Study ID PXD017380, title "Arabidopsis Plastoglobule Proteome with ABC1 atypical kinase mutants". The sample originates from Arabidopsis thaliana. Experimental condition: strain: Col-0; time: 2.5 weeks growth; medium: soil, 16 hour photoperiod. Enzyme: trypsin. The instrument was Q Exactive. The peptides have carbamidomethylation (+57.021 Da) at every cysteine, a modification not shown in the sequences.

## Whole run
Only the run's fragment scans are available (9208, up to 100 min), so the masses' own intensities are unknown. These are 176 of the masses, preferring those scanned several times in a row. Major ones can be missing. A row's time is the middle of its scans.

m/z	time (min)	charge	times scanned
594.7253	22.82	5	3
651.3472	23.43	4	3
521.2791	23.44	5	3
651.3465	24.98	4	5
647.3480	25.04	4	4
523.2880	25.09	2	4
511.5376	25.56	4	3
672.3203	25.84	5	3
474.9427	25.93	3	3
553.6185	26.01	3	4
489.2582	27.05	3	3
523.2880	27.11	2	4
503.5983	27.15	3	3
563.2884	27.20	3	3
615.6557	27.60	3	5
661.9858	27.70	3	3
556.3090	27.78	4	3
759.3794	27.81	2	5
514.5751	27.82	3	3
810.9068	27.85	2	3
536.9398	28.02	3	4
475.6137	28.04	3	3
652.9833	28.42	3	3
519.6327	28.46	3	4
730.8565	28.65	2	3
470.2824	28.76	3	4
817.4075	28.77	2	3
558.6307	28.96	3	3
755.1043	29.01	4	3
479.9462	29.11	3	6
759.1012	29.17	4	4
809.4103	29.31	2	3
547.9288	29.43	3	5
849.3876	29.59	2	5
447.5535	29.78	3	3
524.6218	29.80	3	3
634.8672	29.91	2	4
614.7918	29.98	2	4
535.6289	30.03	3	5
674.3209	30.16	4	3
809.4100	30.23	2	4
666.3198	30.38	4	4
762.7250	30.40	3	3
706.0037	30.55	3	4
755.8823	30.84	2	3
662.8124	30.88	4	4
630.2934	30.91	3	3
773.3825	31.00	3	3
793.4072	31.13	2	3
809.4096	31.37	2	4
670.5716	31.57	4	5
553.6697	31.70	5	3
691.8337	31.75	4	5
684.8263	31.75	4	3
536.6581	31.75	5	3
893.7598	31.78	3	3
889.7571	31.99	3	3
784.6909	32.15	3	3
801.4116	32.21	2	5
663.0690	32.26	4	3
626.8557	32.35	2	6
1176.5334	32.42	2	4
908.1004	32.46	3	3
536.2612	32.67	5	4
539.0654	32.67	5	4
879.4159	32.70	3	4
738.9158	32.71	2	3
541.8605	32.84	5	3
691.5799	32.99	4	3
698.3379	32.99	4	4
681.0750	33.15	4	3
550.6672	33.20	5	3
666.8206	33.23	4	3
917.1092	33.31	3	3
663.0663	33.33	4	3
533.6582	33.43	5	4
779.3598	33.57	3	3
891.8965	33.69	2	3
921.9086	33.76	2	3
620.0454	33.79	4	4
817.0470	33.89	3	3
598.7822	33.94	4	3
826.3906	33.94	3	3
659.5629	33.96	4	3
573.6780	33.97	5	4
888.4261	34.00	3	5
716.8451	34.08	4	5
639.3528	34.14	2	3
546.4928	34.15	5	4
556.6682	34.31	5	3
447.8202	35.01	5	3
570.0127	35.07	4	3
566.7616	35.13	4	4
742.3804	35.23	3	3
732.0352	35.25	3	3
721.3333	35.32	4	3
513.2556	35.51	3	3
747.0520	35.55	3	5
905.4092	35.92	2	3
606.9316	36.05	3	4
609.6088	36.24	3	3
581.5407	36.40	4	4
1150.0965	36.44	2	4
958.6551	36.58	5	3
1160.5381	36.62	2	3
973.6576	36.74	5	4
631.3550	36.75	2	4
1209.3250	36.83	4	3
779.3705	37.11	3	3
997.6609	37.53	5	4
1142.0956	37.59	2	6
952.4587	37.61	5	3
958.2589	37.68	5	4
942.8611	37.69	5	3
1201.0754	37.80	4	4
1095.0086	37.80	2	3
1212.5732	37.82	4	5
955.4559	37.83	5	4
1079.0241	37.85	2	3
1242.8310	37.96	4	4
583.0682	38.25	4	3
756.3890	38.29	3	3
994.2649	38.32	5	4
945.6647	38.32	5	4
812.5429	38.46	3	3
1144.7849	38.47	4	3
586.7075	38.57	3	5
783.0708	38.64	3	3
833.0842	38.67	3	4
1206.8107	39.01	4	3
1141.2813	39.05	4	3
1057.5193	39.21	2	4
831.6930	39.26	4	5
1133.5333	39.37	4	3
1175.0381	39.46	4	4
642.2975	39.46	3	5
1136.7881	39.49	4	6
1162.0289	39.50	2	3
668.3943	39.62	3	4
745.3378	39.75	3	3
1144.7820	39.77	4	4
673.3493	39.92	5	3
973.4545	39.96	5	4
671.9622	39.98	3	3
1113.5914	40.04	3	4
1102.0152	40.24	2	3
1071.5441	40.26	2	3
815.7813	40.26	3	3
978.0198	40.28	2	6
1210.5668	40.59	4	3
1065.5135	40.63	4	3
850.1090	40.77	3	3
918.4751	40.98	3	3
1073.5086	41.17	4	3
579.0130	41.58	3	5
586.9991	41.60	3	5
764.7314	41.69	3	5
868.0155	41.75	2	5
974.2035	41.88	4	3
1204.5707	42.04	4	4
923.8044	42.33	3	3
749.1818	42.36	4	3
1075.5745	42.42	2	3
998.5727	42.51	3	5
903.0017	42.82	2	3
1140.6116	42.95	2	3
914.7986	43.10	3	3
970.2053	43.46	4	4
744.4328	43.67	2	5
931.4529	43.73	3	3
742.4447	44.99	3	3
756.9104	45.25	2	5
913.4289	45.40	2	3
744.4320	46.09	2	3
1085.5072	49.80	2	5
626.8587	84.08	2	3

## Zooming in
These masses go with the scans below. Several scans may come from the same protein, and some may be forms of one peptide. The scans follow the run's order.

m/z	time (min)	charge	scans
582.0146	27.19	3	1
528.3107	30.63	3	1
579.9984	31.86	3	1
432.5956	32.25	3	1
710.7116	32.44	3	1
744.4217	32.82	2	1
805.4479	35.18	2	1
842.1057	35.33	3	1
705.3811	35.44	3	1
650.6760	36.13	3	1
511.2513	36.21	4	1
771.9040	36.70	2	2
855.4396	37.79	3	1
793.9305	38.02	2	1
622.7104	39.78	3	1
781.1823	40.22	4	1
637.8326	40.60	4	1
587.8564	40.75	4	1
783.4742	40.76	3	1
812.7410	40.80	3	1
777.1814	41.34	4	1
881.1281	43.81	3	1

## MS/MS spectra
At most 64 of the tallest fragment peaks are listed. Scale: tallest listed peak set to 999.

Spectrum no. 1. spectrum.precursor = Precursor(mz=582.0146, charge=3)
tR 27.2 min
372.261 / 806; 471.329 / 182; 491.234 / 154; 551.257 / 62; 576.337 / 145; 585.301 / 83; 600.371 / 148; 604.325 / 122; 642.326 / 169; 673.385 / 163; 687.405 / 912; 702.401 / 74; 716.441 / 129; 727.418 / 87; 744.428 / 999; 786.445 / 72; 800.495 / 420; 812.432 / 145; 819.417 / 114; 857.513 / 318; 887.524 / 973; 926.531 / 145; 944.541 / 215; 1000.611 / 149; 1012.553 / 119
Matches: {"KIVSSTGALSLSEVPKK": "99%"}
Protein: Dihydrolipoyl dehydrogenase 1, mitochondrial (LPD1, Q9M5K3)
Assigned peaks: 372.26 [y3+ +PKK], 471.33 [y4+ +V], 600.37 [y5+ +E], 687.41 [y6+ +S], 800.50 [y7+ +L], 887.52 [y8+ +S], 1000.61 [y9+ +L], 702.40 [y14++], 673.39 [b7+], 744.43 [b8+ +A], 857.51 [b9+ +L], 944.54 [b10+ +S], 926.53 [b10-H2O+], 576.34 [p-NH3+++]

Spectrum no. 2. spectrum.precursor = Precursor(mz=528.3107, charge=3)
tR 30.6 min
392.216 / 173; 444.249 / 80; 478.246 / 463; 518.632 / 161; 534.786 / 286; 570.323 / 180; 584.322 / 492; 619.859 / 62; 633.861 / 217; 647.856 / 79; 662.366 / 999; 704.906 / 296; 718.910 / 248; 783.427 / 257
Matches: {"MRERPIGDLVVGLK": "99%"}
Protein: 3-phosphoshikimate 1-carboxyvinyltransferase, chloroplastic (At2g45300, P05466)
Assigned peaks: 783.43 [b6+], 392.22 [b6++], 478.25 [b8++ +GD], 534.79 [b9++ +L], 584.32 [b10++ +V], 633.86 [b11++ +V], 662.37 [b12++ +G], 718.91 [b13++ +L]

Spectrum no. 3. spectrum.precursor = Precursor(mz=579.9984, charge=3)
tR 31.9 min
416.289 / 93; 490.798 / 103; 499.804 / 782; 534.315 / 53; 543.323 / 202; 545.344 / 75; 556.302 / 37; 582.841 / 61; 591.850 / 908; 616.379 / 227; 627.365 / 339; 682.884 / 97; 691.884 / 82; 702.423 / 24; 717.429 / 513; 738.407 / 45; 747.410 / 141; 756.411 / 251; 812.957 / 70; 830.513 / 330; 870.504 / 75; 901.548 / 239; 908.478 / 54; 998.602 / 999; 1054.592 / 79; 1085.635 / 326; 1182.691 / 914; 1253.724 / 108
Matches: {"LLEEAPSPALTAELRK": "99%"}
Protein: Biotin carboxylase, chloroplastic (CAC2, O04983)
Assigned peaks: 545.34 [y4+], 616.38 [y5+ +A], 717.43 [y6+ +T], 830.51 [y7+ +L], 901.55 [y8+ +A], 998.60 [y9+ +P], 499.80 [y9++], 1085.64 [y10+ +S], 543.32 [y10++], 1182.69 [y11+ +P], 591.85 [y11++], 1253.72 [y12+ +A], 627.37 [y12++], 691.88 [y13++ +E], 756.41 [y14++ +E], 812.96 [y15++ +L], 556.30 [b5+], 908.48 [b9+], 490.80 [y9-H2O++], 534.32 [y10-H2O++], 582.84 [y11-H2O++], 682.88 [y13-H2O++], 747.41 [y14-H2O++]

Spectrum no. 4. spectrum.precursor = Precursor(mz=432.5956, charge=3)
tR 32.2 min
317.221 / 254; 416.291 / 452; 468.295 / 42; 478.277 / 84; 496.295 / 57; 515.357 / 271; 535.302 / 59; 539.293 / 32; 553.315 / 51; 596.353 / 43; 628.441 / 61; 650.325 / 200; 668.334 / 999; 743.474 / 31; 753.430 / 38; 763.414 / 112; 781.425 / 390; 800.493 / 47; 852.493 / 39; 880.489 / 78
Matches: {"ERPIGDLVVGLK": "99%"}
Protein: 3-phosphoshikimate 1-carboxyvinyltransferase, chloroplastic (At2g45300, P05466)
Assigned peaks: 317.22 [y3+ +GLK], 416.29 [y4+ +V], 515.36 [y5+ +V], 628.44 [y6+ +L], 743.47 [y7+ +D], 800.49 [y8+ +G], 496.30 [b4+], 553.32 [b5+ +G], 668.33 [b6+ +D], 781.43 [b7+ +L], 880.49 [b8+ +V], 478.28 [b4-H2O+], 535.30 [b5-H2O+], 650.33 [b6-H2O+], 763.41 [b7-H2O+], 468.30 [a4+], 753.43 [a7+]

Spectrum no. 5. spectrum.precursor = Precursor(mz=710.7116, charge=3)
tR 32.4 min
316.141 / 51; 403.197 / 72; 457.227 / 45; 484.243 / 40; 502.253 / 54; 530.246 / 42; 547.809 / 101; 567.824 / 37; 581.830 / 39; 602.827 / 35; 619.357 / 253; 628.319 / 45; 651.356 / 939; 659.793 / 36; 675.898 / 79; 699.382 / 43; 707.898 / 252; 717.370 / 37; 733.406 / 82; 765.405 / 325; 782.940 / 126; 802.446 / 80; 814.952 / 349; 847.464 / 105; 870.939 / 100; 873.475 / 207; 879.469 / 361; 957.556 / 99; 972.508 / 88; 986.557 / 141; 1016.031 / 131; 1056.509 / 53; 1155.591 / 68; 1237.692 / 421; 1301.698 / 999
Matches: {"VSSVEVDLPAM[Oxidation]LAQKDNAVK": "99%"}
Protein: Dihydrolipoyl dehydrogenase 1, mitochondrial (LPD1, Q9M5K3)
Assigned peaks: 802.45 [y7+], 873.48 [y8+ +A], 986.56 [y9+ +L], 602.83 [y11++ +AM[Oxidation]], 1301.70 [y12+ +P], 651.36 [y12++], 707.90 [y13++ +L], 765.41 [y14++ +D], 814.95 [y15++ +V], 879.47 [y16++ +E], 972.51 [y18++ +SV], 1016.03 [y19++ +S], 502.25 [b5+], 1237.69 [y12-CH4SO+], 675.90 [y13-CH4SO++], 699.38 [y13-NH3++], 733.41 [y14-CH4SO++], 782.94 [y15-CH4SO++], 847.46 [y16-CH4SO++], 870.94 [y16-NH3++], 484.24 [b5-H2O+], 628.32 [internal PAM[Oxidation]LAQ]

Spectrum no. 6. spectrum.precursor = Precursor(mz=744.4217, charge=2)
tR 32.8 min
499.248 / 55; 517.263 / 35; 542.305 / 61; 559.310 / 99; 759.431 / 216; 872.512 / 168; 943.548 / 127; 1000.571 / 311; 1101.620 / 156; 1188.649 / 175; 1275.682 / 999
Matches: {"IVSSTGALSLSEVPK": "99%"}
Protein: Dihydrolipoyl dehydrogenase 1, mitochondrial (LPD1, Q9M5K3)
Assigned peaks: 559.31 [y5+], 759.43 [y7+ +SL], 872.51 [y8+ +L], 943.55 [y9+ +A], 1000.57 [y10+ +G], 1101.62 [y11+ +T], 1188.65 [y12+ +S], 1275.68 [y13+ +S], 542.31 [y11-H2O++]

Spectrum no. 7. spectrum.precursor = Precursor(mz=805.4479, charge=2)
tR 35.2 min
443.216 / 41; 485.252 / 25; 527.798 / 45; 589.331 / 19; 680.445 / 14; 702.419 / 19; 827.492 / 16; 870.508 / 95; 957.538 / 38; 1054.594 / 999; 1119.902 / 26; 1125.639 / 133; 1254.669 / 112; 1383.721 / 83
Relative to scan 3, the neutral mass is about 128.09 Da lighter. Shifted by that mass: that scan's y6+ to 589.33 (y5+ here), y7+ to 702.42 (y6+ here), y9+ to 870.51 (y8+ here), y10+ to 957.54 (y9+ here), y11+ to 1054.59 (y10+ here).
Matches: {"LLEEAPSPALTAELR": "99%"}
Protein: Biotin carboxylase, chloroplastic (CAC2, O04983)
Assigned peaks: 589.33 [y5+], 702.42 [y6+ +L], 870.51 [y8+ +PA], 957.54 [y9+ +S], 1054.59 [y10+ +P], 527.80 [y10++], 1125.64 [y11+ +A], 1254.67 [y12+ +E], 1383.72 [y13+ +E], 485.25 [b4+], 443.22 [internal LEEA]

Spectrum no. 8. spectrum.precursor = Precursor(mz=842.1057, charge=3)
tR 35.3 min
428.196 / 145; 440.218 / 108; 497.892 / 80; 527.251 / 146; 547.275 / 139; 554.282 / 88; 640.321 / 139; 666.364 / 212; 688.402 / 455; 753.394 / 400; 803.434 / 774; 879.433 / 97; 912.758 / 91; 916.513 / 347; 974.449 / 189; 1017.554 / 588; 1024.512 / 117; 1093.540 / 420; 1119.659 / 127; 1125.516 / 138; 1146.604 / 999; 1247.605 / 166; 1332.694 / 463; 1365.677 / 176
Matches: {"GYGKFISPNEVSVETIDGGNTIVK": "90%"}
Protein: Dihydrolipoyl dehydrogenase 1, mitochondrial (LPD1, Q9M5K3)
Assigned peaks: 688.40 [y7+], 803.43 [y8+ +D], 916.51 [y9+ +I], 1017.55 [y10+ +T], 1146.60 [y11+ +E], 1332.69 [y13+ +SV], 666.36 [b6+], 753.39 [b7+ +S], 1093.54 [b10+ +PNE], 547.28 [b10++], 640.32 [b12++ +VS], 440.22 [internal PNEV], 527.25 [internal PNEVS]

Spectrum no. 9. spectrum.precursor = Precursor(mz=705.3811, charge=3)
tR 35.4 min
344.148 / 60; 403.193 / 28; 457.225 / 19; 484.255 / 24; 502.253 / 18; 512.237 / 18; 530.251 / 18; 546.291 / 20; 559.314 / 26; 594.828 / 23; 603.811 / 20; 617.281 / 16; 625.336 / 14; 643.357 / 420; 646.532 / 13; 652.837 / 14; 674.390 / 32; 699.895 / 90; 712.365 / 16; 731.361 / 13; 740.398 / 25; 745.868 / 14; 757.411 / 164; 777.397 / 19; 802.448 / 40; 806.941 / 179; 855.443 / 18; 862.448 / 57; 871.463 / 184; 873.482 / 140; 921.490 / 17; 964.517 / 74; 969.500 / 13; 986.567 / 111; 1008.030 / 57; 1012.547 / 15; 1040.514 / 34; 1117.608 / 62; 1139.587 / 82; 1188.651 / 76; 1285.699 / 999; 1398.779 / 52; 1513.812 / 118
Relative to scan 5, this peptide measures about 15.99 Da lighter. The peaks in common include scan 5's b5+, y7+, y8+ and y9+. Shifted by that mass, divided by the ion's charge: that scan's y11++ to 594.83, y12+ to 1285.70, y12++ to 643.36, y13++ to 699.90, y14++ to 757.41.
Matches: {"VSSVEVDLPAMLAQKDNAVK": "99%"}
Protein: Dihydrolipoyl dehydrogenase 1, mitochondrial (LPD1, Q9M5K3)
Assigned peaks: 546.29 [y5+], 674.39 [y6+ +K], 802.45 [y7+ +Q], 873.48 [y8+ +A], 986.57 [y9+ +L], 1117.61 [y10+ +M], 559.31 [y10++], 1188.65 [y11+ +A], 594.83 [y11++], 1285.70 [y12+ +P], 643.36 [y12++], 1398.78 [y13+ +L], 699.90 [y13++], 1513.81 [y14+ +D], 757.41 [y14++], 806.94 [y15++ +V], 871.46 [y16++ +E], 964.52 [y18++ +SV], 1008.03 [y19++ +S], 502.25 [b5+], 344.15 [internal EVD]

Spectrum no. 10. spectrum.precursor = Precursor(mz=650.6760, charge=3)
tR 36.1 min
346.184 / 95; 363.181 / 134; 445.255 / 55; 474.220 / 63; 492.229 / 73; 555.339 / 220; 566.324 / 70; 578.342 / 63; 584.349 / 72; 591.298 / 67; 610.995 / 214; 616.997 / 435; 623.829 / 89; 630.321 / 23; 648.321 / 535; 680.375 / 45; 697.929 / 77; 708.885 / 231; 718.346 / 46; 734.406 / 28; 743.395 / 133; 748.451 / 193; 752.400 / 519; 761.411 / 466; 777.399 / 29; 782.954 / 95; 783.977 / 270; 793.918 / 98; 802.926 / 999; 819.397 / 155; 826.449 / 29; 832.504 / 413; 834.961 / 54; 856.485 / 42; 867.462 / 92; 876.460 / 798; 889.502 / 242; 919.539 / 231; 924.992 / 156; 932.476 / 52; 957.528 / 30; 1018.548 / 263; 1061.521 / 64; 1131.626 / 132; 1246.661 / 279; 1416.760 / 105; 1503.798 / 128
Matches: {"TPFTSGLDLEKIGVETDK": "99%"}
Protein: Dihydrolipoyl dehydrogenase 1, mitochondrial (LPD1, Q9M5K3) (or a close relative)
Assigned peaks: 492.23 [y4+], 591.30 [y5+ +V], 648.32 [y6+ +G], 761.41 [y7+ +I], 889.50 [y8+ +K], 445.26 [y8++], 1018.55 [y9+ +E], 1131.63 [y10+ +L], 566.32 [y10++], 1246.66 [y11+ +D], 623.83 [y11++], 1416.76 [y13+ +GL], 708.89 [y13++], 1503.80 [y14+ +S], 752.40 [y14++], 802.93 [y15++ +T], 876.46 [y16++ +F], 924.99 [y17++ +P], 617.00 [y17+++], 819.40 [b8+], 932.48 [b9+ +L], 1061.52 [b10+ +E], 680.38 [b13++ +KIG], 474.22 [y4-H2O+], 630.32 [y6-H2O+], 743.40 [y7-H2O+], 793.92 [y15-H2O++], 867.46 [y16-H2O++]

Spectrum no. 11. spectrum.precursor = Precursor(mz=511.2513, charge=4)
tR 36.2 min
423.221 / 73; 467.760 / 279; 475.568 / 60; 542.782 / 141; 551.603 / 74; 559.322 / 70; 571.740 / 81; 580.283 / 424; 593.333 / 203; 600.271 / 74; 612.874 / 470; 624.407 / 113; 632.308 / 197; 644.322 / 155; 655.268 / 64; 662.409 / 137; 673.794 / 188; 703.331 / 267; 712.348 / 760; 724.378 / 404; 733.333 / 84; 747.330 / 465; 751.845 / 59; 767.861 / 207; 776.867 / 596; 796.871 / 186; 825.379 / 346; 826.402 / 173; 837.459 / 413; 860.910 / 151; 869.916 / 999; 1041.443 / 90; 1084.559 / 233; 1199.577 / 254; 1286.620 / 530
Matches: {"FGVSVEHSDSWDRFFVK": "99%"}
Protein: 3-phosphoshikimate 1-carboxyvinyltransferase, chloroplastic (At2g45300, P05466)
Assigned peaks: 1084.56 [y8+], 542.78 [y8++], 1199.58 [y9+ +D], 1286.62 [y10+ +S], 712.35 [y11++ +H], 776.87 [y12++ +E], 826.40 [y13++ +V], 869.92 [y14++ +S], 580.28 [y14+++], 632.31 [y16+++ +GV], 673.79 [b12++], 751.85 [b13++ +R], 825.38 [b14++ +F], 703.33 [y11-H2O++], 767.86 [y12-H2O++], 860.91 [y14-H2O++]

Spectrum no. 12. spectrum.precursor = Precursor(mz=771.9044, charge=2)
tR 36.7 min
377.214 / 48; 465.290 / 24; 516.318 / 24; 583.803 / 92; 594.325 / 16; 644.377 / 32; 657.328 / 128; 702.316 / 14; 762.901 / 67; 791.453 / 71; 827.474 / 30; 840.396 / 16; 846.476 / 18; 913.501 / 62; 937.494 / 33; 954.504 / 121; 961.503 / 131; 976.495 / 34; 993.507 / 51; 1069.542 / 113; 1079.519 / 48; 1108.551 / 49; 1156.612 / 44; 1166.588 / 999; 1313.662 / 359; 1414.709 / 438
Matches: {"KTFPDYFQVLER": "99%"}
Protein: 3-phosphoshikimate 1-carboxyvinyltransferase, chloroplastic (At2g45300, P05466)
Assigned peaks: 516.32 [y4+], 644.38 [y5+ +Q], 791.45 [y6+ +F], 954.50 [y7+ +Y], 1069.54 [y8+ +D], 1166.59 [y9+ +P], 583.80 [y9++], 1313.66 [y10+ +F], 657.33 [y10++], 1414.71 [y11+ +T], 377.21 [b3+ +KTF], 937.49 [y7-NH3+], 1108.55 [b9-H2O+], 762.90 [p-H2O++]

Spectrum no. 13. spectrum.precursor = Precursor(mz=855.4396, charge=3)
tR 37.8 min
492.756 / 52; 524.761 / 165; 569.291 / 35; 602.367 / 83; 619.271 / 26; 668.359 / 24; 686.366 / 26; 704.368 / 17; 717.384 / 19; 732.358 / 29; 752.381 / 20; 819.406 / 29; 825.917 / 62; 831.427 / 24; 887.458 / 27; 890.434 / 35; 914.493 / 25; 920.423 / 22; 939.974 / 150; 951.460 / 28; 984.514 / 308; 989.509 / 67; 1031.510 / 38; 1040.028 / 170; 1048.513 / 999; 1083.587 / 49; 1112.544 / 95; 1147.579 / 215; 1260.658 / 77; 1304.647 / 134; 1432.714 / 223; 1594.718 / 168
Matches: {"LGSEVTVVEFAGDIVPSM[Oxidation]DGEIRK": "99%"}
Protein: Dihydrolipoyl dehydrogenase 1, mitochondrial (LPD1, Q9M5K3)
Assigned peaks: 602.37 [y5+], 717.38 [y6+ +D], 951.46 [y8+ +SM[Oxidation]], 1048.51 [y9+ +P], 524.76 [y9++], 1147.58 [y10+ +V], 1260.66 [y11+ +I], 1432.71 [y13+ +GD], 752.38 [y14++ +A], 825.92 [y15++ +F], 890.43 [y16++ +E], 939.97 [y17++ +V], 989.51 [y18++ +V], 1040.03 [y19++ +T], 686.37 [b7+], 914.49 [b9+ +VE], 1304.65 [b13+], 887.46 [y8-CH4SO+], 984.51 [y9-CH4SO+], 1083.59 [y10-CH4SO+], 1031.51 [y19-NH3++], 569.29 [b6-H2O+], 668.36 [b7-H2O+]

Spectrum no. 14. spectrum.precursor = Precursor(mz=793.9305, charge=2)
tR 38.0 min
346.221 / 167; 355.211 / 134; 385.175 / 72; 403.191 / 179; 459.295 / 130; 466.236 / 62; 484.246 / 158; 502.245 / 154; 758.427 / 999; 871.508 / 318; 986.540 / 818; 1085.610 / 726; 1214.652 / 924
Against scan 9, this peptide measures about 527.28 Da lighter. Moved by the same mass: that scan's y9+ to 459.30 (y4+ here), y12+ to 758.43 (y7+ here), y13+ to 871.51 (y8+ here), y14+ to 986.54 (y9+ here).
Matches: {"VSSVEVDLPAMLAQK": "90%"}
Protein: Dihydrolipoyl dehydrogenase 1, mitochondrial (LPD1, Q9M5K3) (or a close relative)
Assigned peaks: 459.30 [y4+], 758.43 [y7+ +PAM], 871.51 [y8+ +L], 986.54 [y9+ +D], 1085.61 [y10+ +V], 1214.65 [y11+ +E], 484.25 [b5-H2O+]

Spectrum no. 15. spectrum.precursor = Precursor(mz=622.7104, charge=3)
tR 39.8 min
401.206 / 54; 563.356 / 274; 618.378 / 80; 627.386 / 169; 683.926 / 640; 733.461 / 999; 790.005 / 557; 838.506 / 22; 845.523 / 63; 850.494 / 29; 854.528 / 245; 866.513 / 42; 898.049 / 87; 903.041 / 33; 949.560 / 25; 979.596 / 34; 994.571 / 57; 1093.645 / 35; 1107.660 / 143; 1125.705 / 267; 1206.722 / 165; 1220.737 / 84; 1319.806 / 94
Matches: {"ASEIVLQPIREISGLIK": "50%", "ASEIVIQPIREISGLIK": "50%"}
These differ only by I and L, which have the same mass.
Protein: 3-phosphoshikimate 1-carboxyvinyltransferase, chloroplastic (At2g45300, P05466)
Assigned peaks, assuming the first: 1125.71 [y10+], 563.36 [y10++], 627.39 [y11++ +Q], 683.93 [y12++ +L], 733.46 [y13++ +V], 790.01 [y14++ +I], 854.53 [y15++ +E], 898.05 [y16++ +S], 401.21 [b4+], 1107.66 [b10+], 618.38 [y11-H2O++], 845.52 [y15-H2O++]

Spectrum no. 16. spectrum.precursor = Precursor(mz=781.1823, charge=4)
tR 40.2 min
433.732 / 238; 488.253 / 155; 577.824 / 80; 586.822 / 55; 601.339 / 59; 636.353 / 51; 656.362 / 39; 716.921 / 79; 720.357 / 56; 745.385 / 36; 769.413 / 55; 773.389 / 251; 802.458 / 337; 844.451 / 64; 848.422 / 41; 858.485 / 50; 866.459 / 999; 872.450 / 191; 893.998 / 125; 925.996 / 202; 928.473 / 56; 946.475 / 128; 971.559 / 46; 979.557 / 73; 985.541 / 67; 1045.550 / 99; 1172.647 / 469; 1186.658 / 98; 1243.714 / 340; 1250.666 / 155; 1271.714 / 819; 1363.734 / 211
Matches: {"ILVNDRFLSNVPGVYAIGDVIPGPM[Oxidation]LAHK": "90%"}
Protein: Dihydrolipoyl dehydrogenase 1, mitochondrial (LPD1, Q9M5K3)
Assigned peaks: 769.41 [y7+], 866.46 [y8+ +P], 433.73 [y8++], 979.56 [y9+ +I], 1250.67 [y12+ +GDV], 1363.73 [y13+ +I], 926.00 [y18++], 858.49 [b7+], 971.56 [b8+ +L], 1172.65 [b10+ +SN], 586.82 [b10++], 1271.71 [b11+ +V], 636.35 [b11++], 844.45 [b15++], 802.46 [y8-CH4SO+], 1186.66 [y12-CH4SO+], 894.00 [y18-CH4SO++], 577.82 [b10-H2O++], 1243.71 [a11+], 488.25 [internal PGVYA], 601.34 [internal PGVYAI]

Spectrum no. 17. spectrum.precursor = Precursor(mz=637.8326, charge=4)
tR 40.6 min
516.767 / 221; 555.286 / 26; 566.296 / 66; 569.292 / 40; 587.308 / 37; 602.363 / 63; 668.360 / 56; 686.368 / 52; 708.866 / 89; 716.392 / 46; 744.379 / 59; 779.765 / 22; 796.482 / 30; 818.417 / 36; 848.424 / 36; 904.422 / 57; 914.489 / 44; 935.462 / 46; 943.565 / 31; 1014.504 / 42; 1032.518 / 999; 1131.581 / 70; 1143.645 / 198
Against scan 13, the neutral mass is about 16.00 Da lighter. The peaks in common include that scan's b7+, b9+ and y5+. Shifted by that mass, divided by the ion's charge: scan 13's y8+ to 935.46, y9+ to 1032.52, y9++ to 516.77, y10+ to 1131.58, y14++ to 744.38.
Matches: {"LGSEVTVVEFAGDIVPSMDGEIRK": "90%"}
Protein: Dihydrolipoyl dehydrogenase 1, mitochondrial (LPD1, Q9M5K3)
Assigned peaks: 602.36 [y5+], 848.42 [y7+ +MD], 935.46 [y8+ +S], 1032.52 [y9+ +P], 516.77 [y9++], 1131.58 [y10+ +V], 566.30 [y10++], 708.87 [y13++ +GDI], 744.38 [y14++ +A], 587.31 [b6+], 686.37 [b7+ +V], 914.49 [b9+ +VE], 1014.50 [y9-H2O+], 569.29 [b6-H2O+], 668.36 [b7-H2O+]

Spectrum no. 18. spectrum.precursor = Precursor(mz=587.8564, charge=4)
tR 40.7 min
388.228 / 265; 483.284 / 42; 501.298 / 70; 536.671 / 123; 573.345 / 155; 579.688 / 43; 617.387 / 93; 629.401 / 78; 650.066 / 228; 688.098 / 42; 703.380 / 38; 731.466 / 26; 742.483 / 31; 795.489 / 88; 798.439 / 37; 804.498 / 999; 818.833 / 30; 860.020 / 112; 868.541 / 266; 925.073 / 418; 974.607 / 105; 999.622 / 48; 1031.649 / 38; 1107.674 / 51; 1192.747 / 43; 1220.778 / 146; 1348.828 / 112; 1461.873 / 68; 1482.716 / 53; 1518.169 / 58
Matches: {"ASEIVLQPIREISGLIKLPGSK": "45%", "ASEIVIQPIREISGLIKLPGSK": "45%"}
These differ only by I and L, which have the same mass.
Protein: 3-phosphoshikimate 1-carboxyvinyltransferase, chloroplastic (At2g45300, P05466)
Assigned peaks, assuming the first: 501.30 [y5+], 629.40 [y6+ +K], 742.48 [y7+ +I], 999.62 [y10+ +SGL], 804.50 [y15++], 536.67 [y15+++], 868.54 [y16++ +Q], 925.07 [y17++ +L], 974.61 [y18++ +V], 650.07 [y18+++], 1107.67 [b10+], 795.49 [y15-H2O++], 860.02 [y16-NH3++]

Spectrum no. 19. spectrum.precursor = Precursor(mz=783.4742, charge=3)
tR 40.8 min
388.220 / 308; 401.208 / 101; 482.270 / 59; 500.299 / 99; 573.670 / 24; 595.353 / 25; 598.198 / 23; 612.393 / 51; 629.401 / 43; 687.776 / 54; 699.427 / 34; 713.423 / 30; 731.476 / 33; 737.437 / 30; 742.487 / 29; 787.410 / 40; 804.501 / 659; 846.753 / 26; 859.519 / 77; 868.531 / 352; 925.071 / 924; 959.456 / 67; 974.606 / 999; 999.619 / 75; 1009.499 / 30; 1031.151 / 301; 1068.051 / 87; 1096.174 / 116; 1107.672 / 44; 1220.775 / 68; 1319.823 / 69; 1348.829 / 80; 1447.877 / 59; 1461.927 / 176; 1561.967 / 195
Matches: {"ASEIVLQPIREISGLIKLPGSK": "50%", "ASEIVIQPIREISGLIKLPGSK": "50%"}
These differ only by I and L, which have the same mass.
Protein: 3-phosphoshikimate 1-carboxyvinyltransferase, chloroplastic (At2g45300, P05466)
Assigned peaks, assuming the first: 388.22 [y4+], 629.40 [y6+ +KL], 742.49 [y7+ +I], 999.62 [y10+ +SGL], 699.43 [y13++ +REI], 804.50 [y15++ +PI], 868.53 [y16++ +Q], 925.07 [y17++ +L], 974.61 [y18++ +V], 1031.15 [y19++ +I], 401.21 [b4+], 859.52 [y16-H2O++], 595.35 [b6-H2O+]

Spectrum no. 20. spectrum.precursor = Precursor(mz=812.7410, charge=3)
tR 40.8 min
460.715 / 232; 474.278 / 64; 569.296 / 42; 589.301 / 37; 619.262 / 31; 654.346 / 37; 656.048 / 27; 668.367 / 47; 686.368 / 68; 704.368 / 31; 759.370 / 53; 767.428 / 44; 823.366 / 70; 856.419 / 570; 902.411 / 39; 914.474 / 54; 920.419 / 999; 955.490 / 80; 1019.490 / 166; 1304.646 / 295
Relative to scan 13, the neutral mass is about 128.10 Da lighter. Recurring here: that scan's b7+ and b13+. Moved by the same mass, divided by the ion's charge: scan 13's y6+ to 589.30 (y5+ here), y8+ to 823.37 (y7+ here), y9+ to 920.42 (y8+ here), y9++ to 460.72 (y8++ here), y10+ to 1019.49 (y9+ here).
Matches: {"LGSEVTVVEFAGDIVPSM[Oxidation]DGEIR": "90%"}
Protein: Dihydrolipoyl dehydrogenase 1, mitochondrial (LPD1, Q9M5K3)
Assigned peaks: 589.30 [y5+], 823.37 [y7+ +SM[Oxidation]], 920.42 [y8+ +P], 460.72 [y8++], 1019.49 [y9+ +V], 686.37 [b7+], 1304.65 [b13+], 759.37 [y7-CH4SO+], 856.42 [y8-CH4SO+], 902.41 [y8-H2O+], 955.49 [y9-CH4SO+], 569.30 [b6-H2O+], 668.37 [b7-H2O+], 767.43 [b8-H2O+]

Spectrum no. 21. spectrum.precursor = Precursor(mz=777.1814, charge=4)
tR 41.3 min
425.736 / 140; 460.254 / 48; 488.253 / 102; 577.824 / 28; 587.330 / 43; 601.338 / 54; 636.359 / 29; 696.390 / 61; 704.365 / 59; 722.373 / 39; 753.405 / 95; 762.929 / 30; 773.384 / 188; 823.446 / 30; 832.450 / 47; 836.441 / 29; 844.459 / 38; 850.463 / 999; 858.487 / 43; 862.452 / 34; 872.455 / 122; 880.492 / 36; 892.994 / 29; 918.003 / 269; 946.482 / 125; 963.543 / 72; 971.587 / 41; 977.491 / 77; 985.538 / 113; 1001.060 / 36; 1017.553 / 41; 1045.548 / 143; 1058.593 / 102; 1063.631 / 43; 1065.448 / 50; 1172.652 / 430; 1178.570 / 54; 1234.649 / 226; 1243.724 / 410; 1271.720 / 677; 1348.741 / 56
Compared with scan 16, this peptide measures about 16.00 Da lighter. Recurring here: scan 16's b7+, b10+, b11+, b11++ and b15++. Moved by the same mass, divided by the ion's charge: that scan's y7+ to 753.41, y8+ to 850.46, y8++ to 425.74, y9+ to 963.54, y12+ to 1234.65.
Matches: {"ILVNDRFLSNVPGVYAIGDVIPGPMLAHK": "90%"}
Protein: Dihydrolipoyl dehydrogenase 1, mitochondrial (LPD1, Q9M5K3)
Assigned peaks: 696.39 [y6+], 753.41 [y7+ +G], 850.46 [y8+ +P], 425.74 [y8++], 963.54 [y9+ +I], 1234.65 [y12+ +GDV], 918.00 [y18++], 858.49 [b7+], 1058.59 [b9+ +LS], 1172.65 [b10+ +N], 1271.72 [b11+ +V], 636.36 [b11++], 762.93 [b14++ +PGV], 844.46 [b15++ +Y], 832.45 [y16-NH3++], 577.82 [b10-H2O++], 1243.72 [a11+], 488.25 [internal PGVYA], 601.34 [internal PGVYAI]

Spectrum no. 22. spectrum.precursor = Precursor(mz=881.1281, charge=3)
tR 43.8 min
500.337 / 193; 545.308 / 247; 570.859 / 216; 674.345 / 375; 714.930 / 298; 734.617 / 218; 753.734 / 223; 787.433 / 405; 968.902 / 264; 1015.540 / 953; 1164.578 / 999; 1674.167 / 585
Matches: {"IQVEHPVTEMIYSVDLIEEQIR": "60%"}
Protein: Biotin carboxylase, chloroplastic (CAC2, O04983), if the peptide is right
Assigned peaks: 545.31 [y4+], 674.35 [y5+ +E], 787.43 [y6+ +I], 1015.54 [y8+ +DL], 1164.58 [b10+]

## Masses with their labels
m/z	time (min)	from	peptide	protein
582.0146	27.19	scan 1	KIVSSTGALSLSEVPKK	LPD1
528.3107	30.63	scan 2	MRERPIGDLVVGLK	At2g45300
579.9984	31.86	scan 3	LLEEAPSPALTAELRK	CAC2
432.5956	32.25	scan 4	ERPIGDLVVGLK	At2g45300
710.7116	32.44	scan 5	VSSVEVDLPAM[Oxidation]LAQKDNAVK	LPD1
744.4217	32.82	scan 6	IVSSTGALSLSEVPK	LPD1
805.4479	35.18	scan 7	LLEEAPSPALTAELR	CAC2
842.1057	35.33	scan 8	GYGKFISPNEVSVETIDGGNTIVK	LPD1
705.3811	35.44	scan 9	VSSVEVDLPAMLAQKDNAVK	LPD1
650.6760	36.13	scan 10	TPFTSGLDLEKIGVETDK	LPD1 (or a close relative)
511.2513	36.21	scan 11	FGVSVEHSDSWDRFFVK	At2g45300
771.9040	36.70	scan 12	KTFPDYFQVLER	At2g45300
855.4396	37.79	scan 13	LGSEVTVVEFAGDIVPSM[Oxidation]DGEIRK	LPD1
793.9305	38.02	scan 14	VSSVEVDLPAMLAQK	LPD1 (or a close relative)
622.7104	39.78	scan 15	ASEIVLQPIREISGLIK (I or L uncertain)	At2g45300
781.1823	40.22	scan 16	ILVNDRFLSNVPGVYAIGDVIPGPM[Oxidation]LAHK	LPD1
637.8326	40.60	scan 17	LGSEVTVVEFAGDIVPSMDGEIRK	LPD1
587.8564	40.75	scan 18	ASEIVLQPIREISGLIKLPGSK (I or L uncertain)	At2g45300
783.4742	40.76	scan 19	ASEIVLQPIREISGLIKLPGSK (I or L uncertain)	At2g45300
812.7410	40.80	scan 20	LGSEVTVVEFAGDIVPSM[Oxidation]DGEIR	LPD1
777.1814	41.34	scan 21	ILVNDRFLSNVPGVYAIGDVIPGPMLAHK	LPD1
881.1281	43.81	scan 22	IQVEHPVTEMIYSVDLIEEQIR (uncertain)	CAC2, if the peptide is right

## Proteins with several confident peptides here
- Scans 1, 5, 6, 8, 9, 10, 13, 14, 16, 17, 20 and 21: 9 peptides of Dihydrolipoyl dehydrogenase 1, mitochondrial (LPD1, Q9M5K3). These scans cover residues 114-133, 153-176, 200-216, 236-259, 315-332 and 336-364 of its 507 residues. 2 of the peptides could also come from a close relative.
- Scans 2, 4, 11, 12, 15, 18 and 19: 6 peptides of 3-phosphoshikimate 1-carboxyvinyltransferase, chloroplastic (At2g45300, P05466). These scans cover residues 78-99, 204-217, 296-312 and 505-516 of its 520 residues.
- Scans 3 and 7: 2 peptides of Biotin carboxylase, chloroplastic (CAC2, O04983). These scans cover residues 310-325 of its 537 residues. Scan 22 may belong here too.